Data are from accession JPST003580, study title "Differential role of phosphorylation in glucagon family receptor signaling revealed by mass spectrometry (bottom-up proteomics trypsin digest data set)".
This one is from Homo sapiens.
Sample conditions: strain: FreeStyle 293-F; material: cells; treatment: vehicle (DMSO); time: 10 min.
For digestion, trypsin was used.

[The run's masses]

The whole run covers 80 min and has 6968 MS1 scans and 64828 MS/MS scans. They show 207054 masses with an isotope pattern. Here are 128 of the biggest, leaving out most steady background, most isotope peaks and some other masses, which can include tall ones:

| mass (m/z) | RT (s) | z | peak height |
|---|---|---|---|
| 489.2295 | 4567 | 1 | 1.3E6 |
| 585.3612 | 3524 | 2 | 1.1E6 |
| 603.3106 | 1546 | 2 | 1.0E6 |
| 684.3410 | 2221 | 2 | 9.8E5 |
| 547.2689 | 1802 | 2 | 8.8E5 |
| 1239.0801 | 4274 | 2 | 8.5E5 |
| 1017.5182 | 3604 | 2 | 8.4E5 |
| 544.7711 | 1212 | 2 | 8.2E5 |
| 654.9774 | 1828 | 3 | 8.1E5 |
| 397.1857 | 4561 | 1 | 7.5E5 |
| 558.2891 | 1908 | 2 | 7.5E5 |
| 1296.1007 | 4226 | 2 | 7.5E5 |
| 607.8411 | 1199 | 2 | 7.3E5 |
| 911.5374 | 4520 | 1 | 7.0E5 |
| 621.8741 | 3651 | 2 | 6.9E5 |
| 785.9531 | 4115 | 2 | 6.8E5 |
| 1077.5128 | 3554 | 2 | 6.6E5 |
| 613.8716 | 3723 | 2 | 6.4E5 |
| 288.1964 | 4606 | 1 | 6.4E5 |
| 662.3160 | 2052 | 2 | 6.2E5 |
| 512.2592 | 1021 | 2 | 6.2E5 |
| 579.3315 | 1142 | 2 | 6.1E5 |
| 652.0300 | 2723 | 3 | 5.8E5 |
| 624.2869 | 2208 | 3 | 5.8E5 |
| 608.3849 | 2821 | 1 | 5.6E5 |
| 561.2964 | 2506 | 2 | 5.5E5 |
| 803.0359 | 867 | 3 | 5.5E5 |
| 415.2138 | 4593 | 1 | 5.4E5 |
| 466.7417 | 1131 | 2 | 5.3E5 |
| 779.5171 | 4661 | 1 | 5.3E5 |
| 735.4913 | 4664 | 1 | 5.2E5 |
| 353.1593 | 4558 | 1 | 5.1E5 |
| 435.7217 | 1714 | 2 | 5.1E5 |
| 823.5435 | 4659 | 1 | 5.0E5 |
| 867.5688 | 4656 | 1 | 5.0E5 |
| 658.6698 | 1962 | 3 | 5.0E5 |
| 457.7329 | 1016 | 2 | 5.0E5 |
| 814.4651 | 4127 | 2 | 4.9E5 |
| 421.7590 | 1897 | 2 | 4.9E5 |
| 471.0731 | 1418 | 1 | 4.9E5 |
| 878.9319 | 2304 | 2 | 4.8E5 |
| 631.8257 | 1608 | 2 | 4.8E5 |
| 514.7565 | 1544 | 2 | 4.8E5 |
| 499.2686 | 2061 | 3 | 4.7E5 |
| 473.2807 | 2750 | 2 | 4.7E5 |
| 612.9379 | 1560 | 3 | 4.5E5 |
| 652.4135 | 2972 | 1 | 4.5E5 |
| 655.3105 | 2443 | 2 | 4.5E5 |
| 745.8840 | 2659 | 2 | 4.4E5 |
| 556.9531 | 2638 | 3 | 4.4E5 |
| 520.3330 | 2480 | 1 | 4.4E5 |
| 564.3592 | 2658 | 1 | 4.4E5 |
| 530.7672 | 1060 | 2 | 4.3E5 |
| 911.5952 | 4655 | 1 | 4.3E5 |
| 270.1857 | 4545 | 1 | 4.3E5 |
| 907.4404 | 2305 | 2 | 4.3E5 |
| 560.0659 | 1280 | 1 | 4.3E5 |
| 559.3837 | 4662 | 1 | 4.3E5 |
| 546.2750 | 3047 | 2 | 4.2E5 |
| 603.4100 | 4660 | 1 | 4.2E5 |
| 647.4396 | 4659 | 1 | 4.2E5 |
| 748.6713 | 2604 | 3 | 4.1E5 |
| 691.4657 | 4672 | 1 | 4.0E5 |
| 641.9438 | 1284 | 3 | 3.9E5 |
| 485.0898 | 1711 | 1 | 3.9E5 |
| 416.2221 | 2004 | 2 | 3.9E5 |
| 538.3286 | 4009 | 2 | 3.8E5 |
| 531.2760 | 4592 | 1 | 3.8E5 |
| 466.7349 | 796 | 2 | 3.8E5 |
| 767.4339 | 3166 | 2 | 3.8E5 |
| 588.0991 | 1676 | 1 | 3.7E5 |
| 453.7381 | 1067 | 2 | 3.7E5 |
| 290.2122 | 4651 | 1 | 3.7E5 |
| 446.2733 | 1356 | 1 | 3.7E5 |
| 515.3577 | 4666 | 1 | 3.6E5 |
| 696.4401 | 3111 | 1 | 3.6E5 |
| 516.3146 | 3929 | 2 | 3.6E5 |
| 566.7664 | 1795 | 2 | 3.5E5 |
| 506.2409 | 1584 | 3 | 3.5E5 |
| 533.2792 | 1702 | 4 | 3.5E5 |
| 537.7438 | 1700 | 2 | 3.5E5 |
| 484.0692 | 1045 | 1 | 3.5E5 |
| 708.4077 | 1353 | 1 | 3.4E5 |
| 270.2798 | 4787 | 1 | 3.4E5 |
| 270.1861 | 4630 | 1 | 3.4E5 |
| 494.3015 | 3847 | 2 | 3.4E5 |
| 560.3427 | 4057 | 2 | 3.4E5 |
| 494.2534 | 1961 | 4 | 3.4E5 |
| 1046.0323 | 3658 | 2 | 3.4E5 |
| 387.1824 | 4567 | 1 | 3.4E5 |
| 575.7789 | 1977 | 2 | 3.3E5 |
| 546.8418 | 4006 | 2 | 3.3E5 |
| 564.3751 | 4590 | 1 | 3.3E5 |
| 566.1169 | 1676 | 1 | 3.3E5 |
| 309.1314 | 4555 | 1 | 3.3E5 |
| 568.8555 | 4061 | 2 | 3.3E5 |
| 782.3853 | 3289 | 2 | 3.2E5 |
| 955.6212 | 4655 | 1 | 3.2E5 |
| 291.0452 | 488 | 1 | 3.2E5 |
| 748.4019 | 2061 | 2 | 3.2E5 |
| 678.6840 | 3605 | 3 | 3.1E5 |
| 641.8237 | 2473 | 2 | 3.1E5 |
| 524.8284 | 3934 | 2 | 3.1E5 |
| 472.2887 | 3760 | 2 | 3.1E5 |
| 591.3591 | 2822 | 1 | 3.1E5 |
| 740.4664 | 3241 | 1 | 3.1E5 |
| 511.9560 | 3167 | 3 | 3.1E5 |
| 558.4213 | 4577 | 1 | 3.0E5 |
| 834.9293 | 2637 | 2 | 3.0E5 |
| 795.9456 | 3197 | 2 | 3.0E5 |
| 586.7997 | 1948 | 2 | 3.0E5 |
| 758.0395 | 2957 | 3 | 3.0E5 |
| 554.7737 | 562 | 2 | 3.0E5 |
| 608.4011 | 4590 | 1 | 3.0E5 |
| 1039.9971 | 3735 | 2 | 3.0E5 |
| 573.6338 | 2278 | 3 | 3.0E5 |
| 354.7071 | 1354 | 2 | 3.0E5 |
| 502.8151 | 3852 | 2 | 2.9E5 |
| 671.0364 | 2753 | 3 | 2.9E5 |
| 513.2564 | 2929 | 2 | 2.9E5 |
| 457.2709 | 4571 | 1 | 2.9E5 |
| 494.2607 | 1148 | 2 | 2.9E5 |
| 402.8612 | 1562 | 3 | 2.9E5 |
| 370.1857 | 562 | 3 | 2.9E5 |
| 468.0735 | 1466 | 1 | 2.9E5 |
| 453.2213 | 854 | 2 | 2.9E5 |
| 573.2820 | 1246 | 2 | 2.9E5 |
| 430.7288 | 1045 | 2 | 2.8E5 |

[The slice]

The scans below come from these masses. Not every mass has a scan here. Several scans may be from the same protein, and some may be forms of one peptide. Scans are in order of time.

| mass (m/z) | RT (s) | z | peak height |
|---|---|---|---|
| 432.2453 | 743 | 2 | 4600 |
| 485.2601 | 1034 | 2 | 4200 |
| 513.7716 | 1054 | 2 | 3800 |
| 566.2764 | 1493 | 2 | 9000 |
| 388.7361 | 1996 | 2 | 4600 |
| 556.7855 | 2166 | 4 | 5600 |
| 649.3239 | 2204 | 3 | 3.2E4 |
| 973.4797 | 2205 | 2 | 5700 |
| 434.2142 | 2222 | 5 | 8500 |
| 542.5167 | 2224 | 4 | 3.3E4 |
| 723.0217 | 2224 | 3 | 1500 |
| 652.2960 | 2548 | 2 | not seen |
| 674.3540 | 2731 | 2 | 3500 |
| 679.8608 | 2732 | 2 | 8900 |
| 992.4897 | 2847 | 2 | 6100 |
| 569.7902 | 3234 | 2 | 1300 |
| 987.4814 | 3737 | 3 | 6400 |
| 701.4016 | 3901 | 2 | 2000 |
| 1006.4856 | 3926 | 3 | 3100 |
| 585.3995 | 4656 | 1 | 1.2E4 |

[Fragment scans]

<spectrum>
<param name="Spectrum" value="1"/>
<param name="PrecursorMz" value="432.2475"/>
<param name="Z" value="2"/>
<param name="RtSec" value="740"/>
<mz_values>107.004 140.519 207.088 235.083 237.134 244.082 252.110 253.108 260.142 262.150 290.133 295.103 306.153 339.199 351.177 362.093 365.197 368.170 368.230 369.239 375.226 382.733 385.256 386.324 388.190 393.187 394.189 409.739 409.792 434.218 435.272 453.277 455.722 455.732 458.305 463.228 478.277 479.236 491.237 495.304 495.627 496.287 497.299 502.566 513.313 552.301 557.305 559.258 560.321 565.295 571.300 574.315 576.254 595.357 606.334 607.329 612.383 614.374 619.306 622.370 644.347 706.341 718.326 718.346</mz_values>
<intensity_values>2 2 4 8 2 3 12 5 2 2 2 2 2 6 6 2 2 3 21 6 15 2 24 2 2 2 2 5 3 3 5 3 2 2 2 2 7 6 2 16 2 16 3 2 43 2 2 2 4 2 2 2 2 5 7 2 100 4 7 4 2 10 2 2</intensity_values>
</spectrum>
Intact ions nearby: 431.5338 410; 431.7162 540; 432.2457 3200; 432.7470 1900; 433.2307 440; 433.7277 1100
Putative peptide: [Carbamidomethyl]-GHVQPIR (strong, 90%)
From: Small ribosomal subunit protein eS26 (RPS26, P62854) (or a close relative)
Peak annotations: y3+ at 385.256, y4+ at 513.313, y5+ at 612.383, y6++ at 375.226, b2+ at 252.110, b3+ at 351.177, b4+ at 479.236, y3-NH3+ at 368.230, y4-H2O+ at 495.304, y4-NH3+ at 496.287, y5-NH3+ at 595.357, b5-NH3+ at 559.258, internal-HV at 237.134

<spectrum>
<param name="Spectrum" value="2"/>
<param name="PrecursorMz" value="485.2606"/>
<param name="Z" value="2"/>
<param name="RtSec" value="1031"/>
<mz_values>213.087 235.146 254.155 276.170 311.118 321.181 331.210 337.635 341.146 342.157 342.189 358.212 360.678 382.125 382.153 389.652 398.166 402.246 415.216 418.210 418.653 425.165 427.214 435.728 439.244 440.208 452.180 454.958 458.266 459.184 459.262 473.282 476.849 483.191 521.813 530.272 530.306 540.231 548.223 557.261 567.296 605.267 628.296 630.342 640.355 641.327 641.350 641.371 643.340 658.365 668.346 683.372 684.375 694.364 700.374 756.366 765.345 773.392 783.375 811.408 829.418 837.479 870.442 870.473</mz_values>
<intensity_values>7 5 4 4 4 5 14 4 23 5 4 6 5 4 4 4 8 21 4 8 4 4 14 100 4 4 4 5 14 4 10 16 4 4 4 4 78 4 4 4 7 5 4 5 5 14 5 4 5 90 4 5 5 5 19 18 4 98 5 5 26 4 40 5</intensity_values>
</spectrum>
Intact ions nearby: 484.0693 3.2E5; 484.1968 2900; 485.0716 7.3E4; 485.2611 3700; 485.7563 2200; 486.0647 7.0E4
Putative peptide: VPDQGAAGVR (very strong, 99%)
From: Unconventional myosin-Ie (MYO1E, Q12965)
Peak annotations: y3+ at 331.210, y4+ at 402.246, y5+ at 473.282, y6+ at 530.306, y7+ at 658.365, y8+ at 773.392, y9+ at 870.442, y9++ at 435.728, b4+ at 440.208, y7-NH3+ at 641.327, y8-NH3+ at 756.366, y9-NH3++ at 427.214, internal-PD at 213.087, internal-PDQ at 341.146, internal-PDQG at 398.166

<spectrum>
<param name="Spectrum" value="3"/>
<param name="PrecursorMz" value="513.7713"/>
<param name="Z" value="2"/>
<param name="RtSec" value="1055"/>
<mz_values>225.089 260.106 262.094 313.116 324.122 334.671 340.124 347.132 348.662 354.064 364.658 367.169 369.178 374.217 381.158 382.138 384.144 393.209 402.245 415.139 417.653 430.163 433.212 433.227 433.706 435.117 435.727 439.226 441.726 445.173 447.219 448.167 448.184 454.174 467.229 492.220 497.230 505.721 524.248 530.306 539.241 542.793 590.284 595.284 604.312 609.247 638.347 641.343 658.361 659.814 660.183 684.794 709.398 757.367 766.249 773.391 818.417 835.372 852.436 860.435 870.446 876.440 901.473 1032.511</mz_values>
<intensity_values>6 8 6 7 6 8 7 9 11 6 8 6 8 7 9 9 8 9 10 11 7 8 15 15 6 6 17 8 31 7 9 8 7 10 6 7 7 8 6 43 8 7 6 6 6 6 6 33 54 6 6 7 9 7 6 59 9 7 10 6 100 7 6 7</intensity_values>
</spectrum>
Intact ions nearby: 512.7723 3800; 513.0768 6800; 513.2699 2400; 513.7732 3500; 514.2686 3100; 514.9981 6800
Relative to scan 2, this peptide measures about 57.02 Da heavier. Shared peaks include scan 2's y4+, y6+, y7+, y8+, y9+ and y9++. Shifted by that mass: scan 2's b4+ to 497.230.
Putative peptide: [Carbamidomethyl]-VPDQGAAGVR (strong, 85%)
From: Unconventional myosin-Ie (MYO1E, Q12965)
Peak annotations: y4+ at 402.245, y6+ at 530.306, y7+ at 658.361, y8+ at 773.391, y9+ at 870.446, y9++ at 435.727, b3+ at 369.178, b4+ at 497.230, b9+ at 852.436, y7-NH3+ at 641.343

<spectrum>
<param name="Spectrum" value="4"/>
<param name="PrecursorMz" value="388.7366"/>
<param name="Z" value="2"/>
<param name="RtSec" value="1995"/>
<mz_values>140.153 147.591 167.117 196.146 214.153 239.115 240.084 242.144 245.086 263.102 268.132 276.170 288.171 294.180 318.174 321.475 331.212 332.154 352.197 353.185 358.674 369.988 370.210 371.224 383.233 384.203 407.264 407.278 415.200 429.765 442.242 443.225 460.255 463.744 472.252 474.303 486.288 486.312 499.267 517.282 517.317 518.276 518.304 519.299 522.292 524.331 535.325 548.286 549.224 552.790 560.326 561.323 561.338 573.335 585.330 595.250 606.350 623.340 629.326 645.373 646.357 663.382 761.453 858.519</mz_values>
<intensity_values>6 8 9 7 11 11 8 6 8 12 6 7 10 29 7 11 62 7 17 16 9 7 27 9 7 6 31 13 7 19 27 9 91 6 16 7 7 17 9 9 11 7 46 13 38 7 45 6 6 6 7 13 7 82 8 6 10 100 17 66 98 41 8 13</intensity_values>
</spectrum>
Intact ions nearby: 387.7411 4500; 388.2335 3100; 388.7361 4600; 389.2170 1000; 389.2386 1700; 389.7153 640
Putative peptide: LGAQFLK (very strong, 99%)
From: MANSC domain-containing protein 4 (MANSC4, A6NHS7)
Peak annotations: y3+ at 407.264, y4+ at 535.325, y5+ at 606.350, y6+ at 663.382, b4+ at 370.210, b5+ at 517.282, y4-H2O+ at 517.317, y4-NH3+ at 518.304, y6-NH3+ at 646.357, b4-H2O+ at 352.197, b4-NH3+ at 353.185, b5-H2O+ at 499.267, a3+ at 214.153, internal-AQFL at 460.255

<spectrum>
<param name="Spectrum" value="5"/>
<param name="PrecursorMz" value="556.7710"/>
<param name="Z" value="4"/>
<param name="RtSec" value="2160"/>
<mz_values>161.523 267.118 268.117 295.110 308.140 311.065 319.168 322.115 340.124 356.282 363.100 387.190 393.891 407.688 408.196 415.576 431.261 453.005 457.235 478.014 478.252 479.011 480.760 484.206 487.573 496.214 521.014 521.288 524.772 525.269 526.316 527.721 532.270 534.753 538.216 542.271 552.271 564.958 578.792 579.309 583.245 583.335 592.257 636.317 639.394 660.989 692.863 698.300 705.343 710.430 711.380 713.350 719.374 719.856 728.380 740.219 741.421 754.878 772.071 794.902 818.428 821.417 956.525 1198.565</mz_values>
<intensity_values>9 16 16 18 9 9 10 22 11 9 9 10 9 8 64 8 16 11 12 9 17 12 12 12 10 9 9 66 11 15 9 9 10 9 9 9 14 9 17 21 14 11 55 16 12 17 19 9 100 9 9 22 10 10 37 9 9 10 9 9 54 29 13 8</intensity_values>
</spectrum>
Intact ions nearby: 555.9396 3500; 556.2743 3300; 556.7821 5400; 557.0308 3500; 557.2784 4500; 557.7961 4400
Putative peptide: SGVSDHWALDDH[Carbamidomethyl]HALHLTR (very weak, 35%) or SGVSDHWALDDHH[Carbamidomethyl]ALHLTR (very weak, 35%)
From: Methylcrotonoyl-CoA carboxylase beta chain, mitochondrial (MCCC2, Q9HCC0), if the peptide is right
Peak annotations (best match): y4+ at 526.316, y5+ at 639.394, y6+ at 710.430, y8++ at 521.288, y9++ at 578.792, y10++ at 636.317, y11++ at 692.863, y12++ at 728.380, y13++ at 821.417, y16+++ at 660.989, b6+ at 583.245, b11++ at 592.257, y12-H2O++ at 719.374, y12-NH3++ at 719.856, precursor-H2O++++ at 552.271, internal-SDH-H2O at 322.115, internal-SDH at 340.124

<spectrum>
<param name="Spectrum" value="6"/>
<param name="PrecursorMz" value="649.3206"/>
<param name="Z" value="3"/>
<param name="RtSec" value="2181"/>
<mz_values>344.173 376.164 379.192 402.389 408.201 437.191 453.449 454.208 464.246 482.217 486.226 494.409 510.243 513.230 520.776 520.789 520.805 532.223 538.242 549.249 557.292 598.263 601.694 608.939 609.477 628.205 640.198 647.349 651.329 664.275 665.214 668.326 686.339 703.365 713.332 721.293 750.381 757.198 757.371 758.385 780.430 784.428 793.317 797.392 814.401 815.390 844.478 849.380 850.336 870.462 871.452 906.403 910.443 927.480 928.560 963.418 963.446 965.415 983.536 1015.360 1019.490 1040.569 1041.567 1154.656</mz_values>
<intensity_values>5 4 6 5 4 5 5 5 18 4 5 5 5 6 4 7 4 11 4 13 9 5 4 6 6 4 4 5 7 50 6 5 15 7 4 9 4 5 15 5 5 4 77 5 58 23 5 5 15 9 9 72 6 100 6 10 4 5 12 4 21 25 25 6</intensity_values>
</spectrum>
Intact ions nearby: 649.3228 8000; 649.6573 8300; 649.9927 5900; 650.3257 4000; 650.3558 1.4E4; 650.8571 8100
Putative peptide: EAVEKELGALQQC[Carbamidomethyl]WER (strong, 90%)
From: Tubulin epsilon and delta complex protein 1 (TEDC1, Q86SX3)
Peak annotations: y6+ at 906.403, y7++ at 510.243, b5+ at 557.292, b6+ at 686.339, b9+ at 927.480, b9++ at 464.246, b10+ at 1040.569, b10++ at 520.789, y12-H2O++ at 750.381, y13-NH3++ at 815.390, b6-H2O+ at 668.326, b10+ isotope at 1041.567

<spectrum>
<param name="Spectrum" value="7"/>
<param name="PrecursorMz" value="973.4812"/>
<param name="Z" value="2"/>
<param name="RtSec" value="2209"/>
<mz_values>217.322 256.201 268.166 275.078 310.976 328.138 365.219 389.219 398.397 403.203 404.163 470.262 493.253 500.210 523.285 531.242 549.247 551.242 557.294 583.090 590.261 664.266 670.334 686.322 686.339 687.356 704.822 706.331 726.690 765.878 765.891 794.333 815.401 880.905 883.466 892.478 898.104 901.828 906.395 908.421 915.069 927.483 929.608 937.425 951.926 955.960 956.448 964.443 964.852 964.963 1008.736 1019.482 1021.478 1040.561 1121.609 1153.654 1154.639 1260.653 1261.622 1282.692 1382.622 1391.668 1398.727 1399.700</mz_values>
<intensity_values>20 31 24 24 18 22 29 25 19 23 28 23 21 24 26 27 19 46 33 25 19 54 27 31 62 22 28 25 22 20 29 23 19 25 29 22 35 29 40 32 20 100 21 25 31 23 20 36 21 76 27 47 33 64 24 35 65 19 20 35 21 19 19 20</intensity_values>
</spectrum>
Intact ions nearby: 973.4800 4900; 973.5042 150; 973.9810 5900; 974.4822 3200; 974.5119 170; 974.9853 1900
The same neutral mass as scan 6, at another charge and at about the same time. Recurring here: scan 6's b5+, b6+, b9+, b10+ and y6+.
Putative peptide: EAVEKELGALQQC[Carbamidomethyl]WER (moderate, 80%)
From: Tubulin epsilon and delta complex protein 1 (TEDC1, Q86SX3), if the peptide is right
Peak annotations: y6+ at 906.395, y7+ at 1019.482, b5+ at 557.294, b6+ at 686.339, b9+ at 927.483, b10+ at 1040.561, y11-H2O++ at 686.322, y13-NH3++ at 815.401, precursor-NH3++ at 964.963

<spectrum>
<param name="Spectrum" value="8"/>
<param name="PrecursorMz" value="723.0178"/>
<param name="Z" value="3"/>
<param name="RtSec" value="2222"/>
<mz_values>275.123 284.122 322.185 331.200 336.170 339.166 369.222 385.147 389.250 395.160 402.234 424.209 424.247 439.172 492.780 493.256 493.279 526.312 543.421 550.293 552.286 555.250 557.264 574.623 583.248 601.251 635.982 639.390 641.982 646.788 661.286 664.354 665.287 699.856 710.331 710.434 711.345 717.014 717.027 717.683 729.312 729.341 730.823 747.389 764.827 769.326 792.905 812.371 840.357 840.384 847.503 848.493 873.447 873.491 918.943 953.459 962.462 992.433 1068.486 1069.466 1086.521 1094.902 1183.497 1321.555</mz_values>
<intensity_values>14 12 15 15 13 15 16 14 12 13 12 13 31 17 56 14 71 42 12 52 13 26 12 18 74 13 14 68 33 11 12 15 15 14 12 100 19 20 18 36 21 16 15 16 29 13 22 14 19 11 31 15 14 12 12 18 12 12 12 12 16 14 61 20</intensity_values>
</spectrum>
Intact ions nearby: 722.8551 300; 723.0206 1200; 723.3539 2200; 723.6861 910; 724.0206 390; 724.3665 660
Putative peptide: SGVSDHWALDDHHALHLTR (very strong, 99%)
From: Methylcrotonoyl-CoA carboxylase beta chain, mitochondrial (MCCC2, Q9HCC0)
Peak annotations: y3+ at 389.250, y4+ at 526.312, y5+ at 639.390, y6+ at 710.434, y7+ at 847.503, y7++ at 424.247, y8++ at 492.780, y9++ at 550.293, y11++ at 664.354, y12++ at 699.856, y13++ at 792.905, y15++ at 918.943, y16++ at 962.462, y16+++ at 641.982, b6+ at 583.248, b7+ at 769.326, b8+ at 840.357, b9+ at 953.459, b10+ at 1068.486, b11+ at 1183.497, b13++ at 729.312, b14++ at 764.827, b15-H2O++ at 812.371, a6+ at 555.250, precursor-H2O+++ at 717.014, internal-HH at 275.123, internal-HAL at 322.185, internal-DHW at 439.172

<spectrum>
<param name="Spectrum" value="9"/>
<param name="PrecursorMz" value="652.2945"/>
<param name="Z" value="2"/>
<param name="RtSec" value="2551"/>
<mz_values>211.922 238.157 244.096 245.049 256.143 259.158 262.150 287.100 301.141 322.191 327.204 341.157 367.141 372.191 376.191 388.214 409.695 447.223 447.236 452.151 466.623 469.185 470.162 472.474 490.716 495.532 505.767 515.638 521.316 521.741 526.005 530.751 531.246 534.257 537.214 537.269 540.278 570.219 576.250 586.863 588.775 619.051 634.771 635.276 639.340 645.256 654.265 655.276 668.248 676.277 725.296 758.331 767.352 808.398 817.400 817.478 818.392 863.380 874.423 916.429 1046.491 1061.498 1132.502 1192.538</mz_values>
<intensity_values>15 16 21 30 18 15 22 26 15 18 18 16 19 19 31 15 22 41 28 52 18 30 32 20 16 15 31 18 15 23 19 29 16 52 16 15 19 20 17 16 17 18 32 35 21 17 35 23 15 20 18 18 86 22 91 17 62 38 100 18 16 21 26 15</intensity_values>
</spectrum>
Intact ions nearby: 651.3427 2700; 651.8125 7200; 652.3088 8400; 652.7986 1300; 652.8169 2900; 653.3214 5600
Putative peptide: ENWGPWSAGGSR (very strong, 99%)
From: Unconventional myosin-Ie (MYO1E, Q12965)
Peak annotations: y2+ at 262.150, y4+ at 376.191, y5+ at 447.236, y6+ at 534.257, y8+ at 817.400, y9+ at 874.423, y10++ at 530.751, b2+ at 244.096, y10-H2O++ at 521.741, b4-H2O+ at 469.185, b4-NH3+ at 470.162

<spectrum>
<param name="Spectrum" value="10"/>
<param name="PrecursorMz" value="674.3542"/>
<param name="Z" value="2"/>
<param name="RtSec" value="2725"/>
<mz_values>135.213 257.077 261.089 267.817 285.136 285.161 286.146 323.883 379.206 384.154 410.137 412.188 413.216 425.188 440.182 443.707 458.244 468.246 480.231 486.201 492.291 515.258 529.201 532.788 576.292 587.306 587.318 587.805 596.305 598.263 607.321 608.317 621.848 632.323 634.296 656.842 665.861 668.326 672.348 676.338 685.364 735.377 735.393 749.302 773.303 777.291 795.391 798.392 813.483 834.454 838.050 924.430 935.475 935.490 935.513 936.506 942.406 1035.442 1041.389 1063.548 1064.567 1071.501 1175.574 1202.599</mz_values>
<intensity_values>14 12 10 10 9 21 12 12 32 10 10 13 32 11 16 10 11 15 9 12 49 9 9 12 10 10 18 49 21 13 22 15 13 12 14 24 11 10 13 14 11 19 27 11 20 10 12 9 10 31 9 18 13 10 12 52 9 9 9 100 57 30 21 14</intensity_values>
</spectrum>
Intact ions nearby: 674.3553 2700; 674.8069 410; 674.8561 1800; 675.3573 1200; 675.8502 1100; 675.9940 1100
Putative peptide: [Carbamidomethyl]-VQQTVQDLFGR (moderate, 75%)
From: Stress-70 protein, mitochondrial (HSPA9, P38646), if the peptide is right
Peak annotations: y3+ at 379.206, y4+ at 492.291, y5+ at 607.321, y6+ at 735.377, y7+ at 834.454, y8+ at 935.490, y8++ at 468.246, y9+ at 1063.548, y10++ at 596.305, b2+ at 285.161, b3+ at 413.216, y10-H2O++ at 587.306, y10-NH3++ at 587.805

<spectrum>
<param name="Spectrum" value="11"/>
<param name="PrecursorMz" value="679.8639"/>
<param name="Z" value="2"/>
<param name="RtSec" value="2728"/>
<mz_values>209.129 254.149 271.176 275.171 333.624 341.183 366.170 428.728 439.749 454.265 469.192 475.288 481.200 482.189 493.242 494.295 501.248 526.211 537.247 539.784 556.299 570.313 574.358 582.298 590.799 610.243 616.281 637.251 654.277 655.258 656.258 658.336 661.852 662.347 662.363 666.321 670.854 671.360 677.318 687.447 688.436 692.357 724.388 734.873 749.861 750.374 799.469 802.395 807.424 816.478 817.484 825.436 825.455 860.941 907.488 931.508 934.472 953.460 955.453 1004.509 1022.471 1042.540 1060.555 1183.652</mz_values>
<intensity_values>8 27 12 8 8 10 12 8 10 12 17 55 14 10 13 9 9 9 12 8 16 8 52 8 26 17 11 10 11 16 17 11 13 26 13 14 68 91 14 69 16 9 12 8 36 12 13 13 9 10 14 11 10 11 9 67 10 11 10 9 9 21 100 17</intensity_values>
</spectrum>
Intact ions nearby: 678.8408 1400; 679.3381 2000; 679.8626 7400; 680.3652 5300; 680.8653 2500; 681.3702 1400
Putative peptide: [Carbamidomethyl]-QLEDELVSLQK (moderate, 75%)
From: Tropomyosin alpha-1 chain (TPM1, P09493), if the peptide is right
Peak annotations: y2+ at 275.171, y4+ at 475.288, y5+ at 574.358, y6+ at 687.447, y7+ at 816.478, y8+ at 931.508, y9+ at 1060.555, y9-H2O+ at 1042.540, b4-NH3+ at 526.211, b5-H2O+ at 654.277, b5-NH3+ at 655.258, b8-H2O+ at 953.460, a2+ at 271.176, precursor-H2O++ at 670.854, precursor-NH3++ at 671.360

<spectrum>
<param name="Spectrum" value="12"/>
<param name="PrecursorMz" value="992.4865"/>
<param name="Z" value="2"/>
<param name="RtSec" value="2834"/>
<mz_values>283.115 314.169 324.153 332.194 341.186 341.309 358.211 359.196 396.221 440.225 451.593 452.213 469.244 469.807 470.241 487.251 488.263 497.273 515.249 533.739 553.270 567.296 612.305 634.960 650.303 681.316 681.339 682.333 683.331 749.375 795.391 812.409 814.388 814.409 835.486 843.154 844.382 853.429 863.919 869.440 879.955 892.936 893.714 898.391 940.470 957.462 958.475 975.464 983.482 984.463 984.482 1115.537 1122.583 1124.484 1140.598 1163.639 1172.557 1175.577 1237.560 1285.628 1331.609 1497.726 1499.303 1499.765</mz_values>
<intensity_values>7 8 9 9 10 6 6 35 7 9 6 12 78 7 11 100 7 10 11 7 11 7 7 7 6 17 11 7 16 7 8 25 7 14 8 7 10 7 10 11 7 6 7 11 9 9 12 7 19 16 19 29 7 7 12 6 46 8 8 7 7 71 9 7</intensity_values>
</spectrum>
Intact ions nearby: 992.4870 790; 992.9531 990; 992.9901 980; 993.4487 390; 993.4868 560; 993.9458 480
Putative peptide: SLGTQPDLGSALYQENYK (very strong, 99%)
From: Methylcrotonoyl-CoA carboxylase beta chain, mitochondrial (MCCC2, Q9HCC0)
Peak annotations: y4+ at 553.270, y5+ at 681.316, y6+ at 844.382, y7+ at 957.462, y9+ at 1115.537, y10+ at 1172.557, y11+ at 1285.628, y13+ at 1497.726, y13++ at 749.375, y15++ at 863.919, b4+ at 359.196, b5+ at 487.251, b8+ at 812.409, b9+ at 869.440, b12+ at 1140.598, y17-NH3++ at 940.470, b4-H2O+ at 341.186, b5-H2O+ at 469.244, b8-NH3+ at 795.391, b12-H2O+ at 1122.583, precursor-H2O++ at 983.482

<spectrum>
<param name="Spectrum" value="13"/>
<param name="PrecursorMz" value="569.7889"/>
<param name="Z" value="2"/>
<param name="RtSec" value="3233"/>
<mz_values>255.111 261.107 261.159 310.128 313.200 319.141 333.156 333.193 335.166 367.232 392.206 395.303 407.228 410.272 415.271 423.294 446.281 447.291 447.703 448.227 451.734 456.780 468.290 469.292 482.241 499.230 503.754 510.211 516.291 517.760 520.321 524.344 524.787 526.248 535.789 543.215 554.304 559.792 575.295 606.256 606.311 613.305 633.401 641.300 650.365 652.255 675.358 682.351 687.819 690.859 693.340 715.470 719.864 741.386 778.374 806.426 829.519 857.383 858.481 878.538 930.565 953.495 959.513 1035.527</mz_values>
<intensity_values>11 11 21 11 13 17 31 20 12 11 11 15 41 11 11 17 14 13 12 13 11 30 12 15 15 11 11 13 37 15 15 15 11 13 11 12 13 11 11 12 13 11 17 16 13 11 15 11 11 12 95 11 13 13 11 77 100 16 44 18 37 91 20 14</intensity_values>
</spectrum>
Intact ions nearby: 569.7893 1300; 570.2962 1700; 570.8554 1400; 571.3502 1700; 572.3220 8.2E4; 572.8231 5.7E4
Putative peptide: NAFISC[Carbamidomethyl]IWK (very strong, 99%)
From: Exocyst complex component 1 (EXOC1, Q9NV70)
Peak annotations: y2+ at 333.193, y3+ at 446.281, y4+ at 606.311, y5+ at 693.340, y6+ at 806.426, y7+ at 953.495, b3+ at 333.156

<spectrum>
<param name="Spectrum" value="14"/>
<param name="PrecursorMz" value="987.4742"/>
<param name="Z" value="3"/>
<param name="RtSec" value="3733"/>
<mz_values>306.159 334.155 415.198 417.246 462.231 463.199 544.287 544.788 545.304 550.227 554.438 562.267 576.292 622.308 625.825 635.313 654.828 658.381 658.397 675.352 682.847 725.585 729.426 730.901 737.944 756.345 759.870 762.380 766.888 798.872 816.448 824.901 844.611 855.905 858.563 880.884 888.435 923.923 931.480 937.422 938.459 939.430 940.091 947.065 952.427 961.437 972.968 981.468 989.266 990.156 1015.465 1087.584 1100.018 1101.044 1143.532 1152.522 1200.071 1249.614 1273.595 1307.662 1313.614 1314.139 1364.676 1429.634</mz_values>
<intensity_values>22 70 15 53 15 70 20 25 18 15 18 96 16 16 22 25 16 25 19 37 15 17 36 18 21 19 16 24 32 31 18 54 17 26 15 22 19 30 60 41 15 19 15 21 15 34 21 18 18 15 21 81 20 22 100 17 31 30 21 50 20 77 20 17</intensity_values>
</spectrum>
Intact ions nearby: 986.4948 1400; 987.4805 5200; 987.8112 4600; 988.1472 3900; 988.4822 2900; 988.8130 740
Putative peptide: FWEVISDEHGIDPAGGYVGDSALQLER (very strong, 99%)
From: Tubulin beta-6 chain (TUBB6, Q9BUF5)
Peak annotations: y3+ at 417.246, y4+ at 545.304, y5+ at 658.381, y6+ at 729.426, y7+ at 816.448, y8+ at 931.480, y10+ at 1087.584, y10++ at 544.287, y11++ at 625.825, y12+ at 1307.662, y13+ at 1364.676, y13++ at 682.847, y15++ at 766.888, y21++ at 1100.018, y23++ at 1200.071, y24++ at 1249.614, y25++ at 1314.139, b2+ at 334.155, b3+ at 463.199, b4+ at 562.267, b5+ at 675.352, b6+ at 762.380, b9+ at 1143.532, b11+ at 1313.614, b14++ at 798.872, b16++ at 855.905, b17++ at 937.422, b19++ at 1015.465, a2+ at 306.159, precursor-H2O+++ at 981.468, internal-WEV at 415.198, y10++ isotope at 544.788

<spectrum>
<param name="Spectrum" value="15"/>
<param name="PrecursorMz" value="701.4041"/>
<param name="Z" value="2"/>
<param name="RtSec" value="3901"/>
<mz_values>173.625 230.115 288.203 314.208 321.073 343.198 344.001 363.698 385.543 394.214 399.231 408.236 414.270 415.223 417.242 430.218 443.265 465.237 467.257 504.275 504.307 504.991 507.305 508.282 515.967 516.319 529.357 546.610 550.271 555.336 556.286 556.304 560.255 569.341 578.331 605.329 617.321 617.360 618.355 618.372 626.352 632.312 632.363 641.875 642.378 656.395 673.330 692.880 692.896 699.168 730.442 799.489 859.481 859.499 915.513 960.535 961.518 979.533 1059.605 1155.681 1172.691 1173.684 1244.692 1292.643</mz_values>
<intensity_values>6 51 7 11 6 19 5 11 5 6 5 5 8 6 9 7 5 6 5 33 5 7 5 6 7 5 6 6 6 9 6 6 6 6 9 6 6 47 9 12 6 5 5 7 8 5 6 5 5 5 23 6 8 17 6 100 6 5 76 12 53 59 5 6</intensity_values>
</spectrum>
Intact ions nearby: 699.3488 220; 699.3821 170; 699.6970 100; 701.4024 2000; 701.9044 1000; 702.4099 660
Putative peptide: TQIVTEIISEIR (very strong, 99%)
From: Condensin complex subunit 3 (NCAPG, Q9BPX3)
Peak annotations: y2+ at 288.203, y3+ at 417.242, y4+ at 504.275, y5+ at 617.360, y6+ at 730.442, y7+ at 859.481, y8+ at 960.535, y9+ at 1059.605, y10+ at 1172.691, b2+ at 230.115, b3+ at 343.198, y3-H2O+ at 399.231, y10-NH3+ at 1155.681, y10-NH3++ at 578.331, y11-H2O++ at 641.875, precursor-NH3++ at 692.880, internal-IVT at 314.208, y11-H2O++ isotope at 642.378

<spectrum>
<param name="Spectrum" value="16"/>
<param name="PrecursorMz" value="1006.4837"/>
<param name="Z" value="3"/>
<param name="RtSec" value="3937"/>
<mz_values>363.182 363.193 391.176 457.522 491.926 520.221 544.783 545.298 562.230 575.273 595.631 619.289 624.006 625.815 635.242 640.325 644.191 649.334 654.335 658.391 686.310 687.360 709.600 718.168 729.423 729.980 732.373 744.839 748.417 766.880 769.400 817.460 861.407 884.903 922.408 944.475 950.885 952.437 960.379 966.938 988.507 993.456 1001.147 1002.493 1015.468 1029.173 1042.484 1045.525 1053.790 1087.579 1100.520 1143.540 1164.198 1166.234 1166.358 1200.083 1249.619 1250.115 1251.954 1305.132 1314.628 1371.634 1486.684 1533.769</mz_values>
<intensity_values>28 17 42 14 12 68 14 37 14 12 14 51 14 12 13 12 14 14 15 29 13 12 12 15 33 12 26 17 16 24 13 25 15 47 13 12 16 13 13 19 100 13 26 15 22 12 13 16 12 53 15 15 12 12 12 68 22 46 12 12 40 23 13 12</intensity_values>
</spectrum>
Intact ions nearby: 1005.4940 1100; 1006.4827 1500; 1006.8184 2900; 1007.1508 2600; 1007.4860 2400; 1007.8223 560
Putative peptide: [Carbamidomethyl]-FWEVISDEHGIDPAGGYVGDSALQLER (weak, 40%)
From: Tubulin beta-6 chain (TUBB6, Q9BUF5), if the peptide is right
Peak annotations: y4+ at 545.298, y5+ at 658.391, y6+ at 729.423, y9+ at 988.507, y10+ at 1087.579, y11++ at 625.815, y12++ at 654.335, y15++ at 766.880, y22++ at 1143.540, y23++ at 1200.083, y24++ at 1249.619, b2+ at 391.176, b3+ at 520.221, b4+ at 619.289, b5+ at 732.373, b18++ at 1015.468, y25-H2O++ at 1305.132, a2+ at 363.182, y24++ isotope at 1250.115

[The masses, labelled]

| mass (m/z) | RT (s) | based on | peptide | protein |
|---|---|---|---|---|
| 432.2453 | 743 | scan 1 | [Carbamidomethyl]-GHVQPIR | RPS26 (or a close relative) |
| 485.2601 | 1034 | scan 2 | VPDQGAAGVR | MYO1E |
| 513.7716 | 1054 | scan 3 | [Carbamidomethyl]-VPDQGAAGVR | MYO1E |
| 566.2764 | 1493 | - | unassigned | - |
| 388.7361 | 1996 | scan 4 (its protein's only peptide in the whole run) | LGAQFLK | MANSC4 (rests on one peptide) |
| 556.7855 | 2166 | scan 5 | SGVSDHWALDDH[Carbamidomethyl]HALHLTR (only a guess) | MCCC2, if the peptide is right |
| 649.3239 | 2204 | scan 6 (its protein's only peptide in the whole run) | EAVEKELGALQQC[Carbamidomethyl]WER | TEDC1 (rests on one peptide) |
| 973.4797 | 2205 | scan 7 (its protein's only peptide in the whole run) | EAVEKELGALQQC[Carbamidomethyl]WER (uncertain) | TEDC1, if the peptide is right (rests on one peptide) |
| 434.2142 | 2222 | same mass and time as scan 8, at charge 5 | SGVSDHWALDDHHALHLTR | MCCC2 |
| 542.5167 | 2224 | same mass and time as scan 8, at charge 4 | SGVSDHWALDDHHALHLTR | MCCC2 |
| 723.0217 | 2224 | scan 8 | SGVSDHWALDDHHALHLTR | MCCC2 |
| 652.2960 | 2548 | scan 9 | ENWGPWSAGGSR | MYO1E |
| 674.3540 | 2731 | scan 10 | [Carbamidomethyl]-VQQTVQDLFGR (uncertain) | HSPA9, if the peptide is right |
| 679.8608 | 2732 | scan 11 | [Carbamidomethyl]-QLEDELVSLQK (uncertain) | TPM1, if the peptide is right |
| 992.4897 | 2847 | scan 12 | SLGTQPDLGSALYQENYK | MCCC2 |
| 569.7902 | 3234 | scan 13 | NAFISC[Carbamidomethyl]IWK | EXOC1 |
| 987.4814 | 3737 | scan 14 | FWEVISDEHGIDPAGGYVGDSALQLER | TUBB6 |
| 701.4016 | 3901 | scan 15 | TQIVTEIISEIR | NCAPG |
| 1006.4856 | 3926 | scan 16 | [Carbamidomethyl]-FWEVISDEHGIDPAGGYVGDSALQLER (only a guess) | TUBB6, if the peptide is right |
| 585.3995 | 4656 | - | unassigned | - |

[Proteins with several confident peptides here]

- Scans 2, 3 and 9: 2 peptides of Unconventional myosin-Ie (MYO1E, Q12965). These scans cover residues 884-895 and 1020-1029 of its 1108 residues.
- Scans 8 and 12: 2 peptides of Methylcrotonoyl-CoA carboxylase beta chain, mitochondrial (MCCC2, Q9HCC0). These scans cover residues 30-47 and 270-288 of its 563 residues. Scan 5 may belong here too.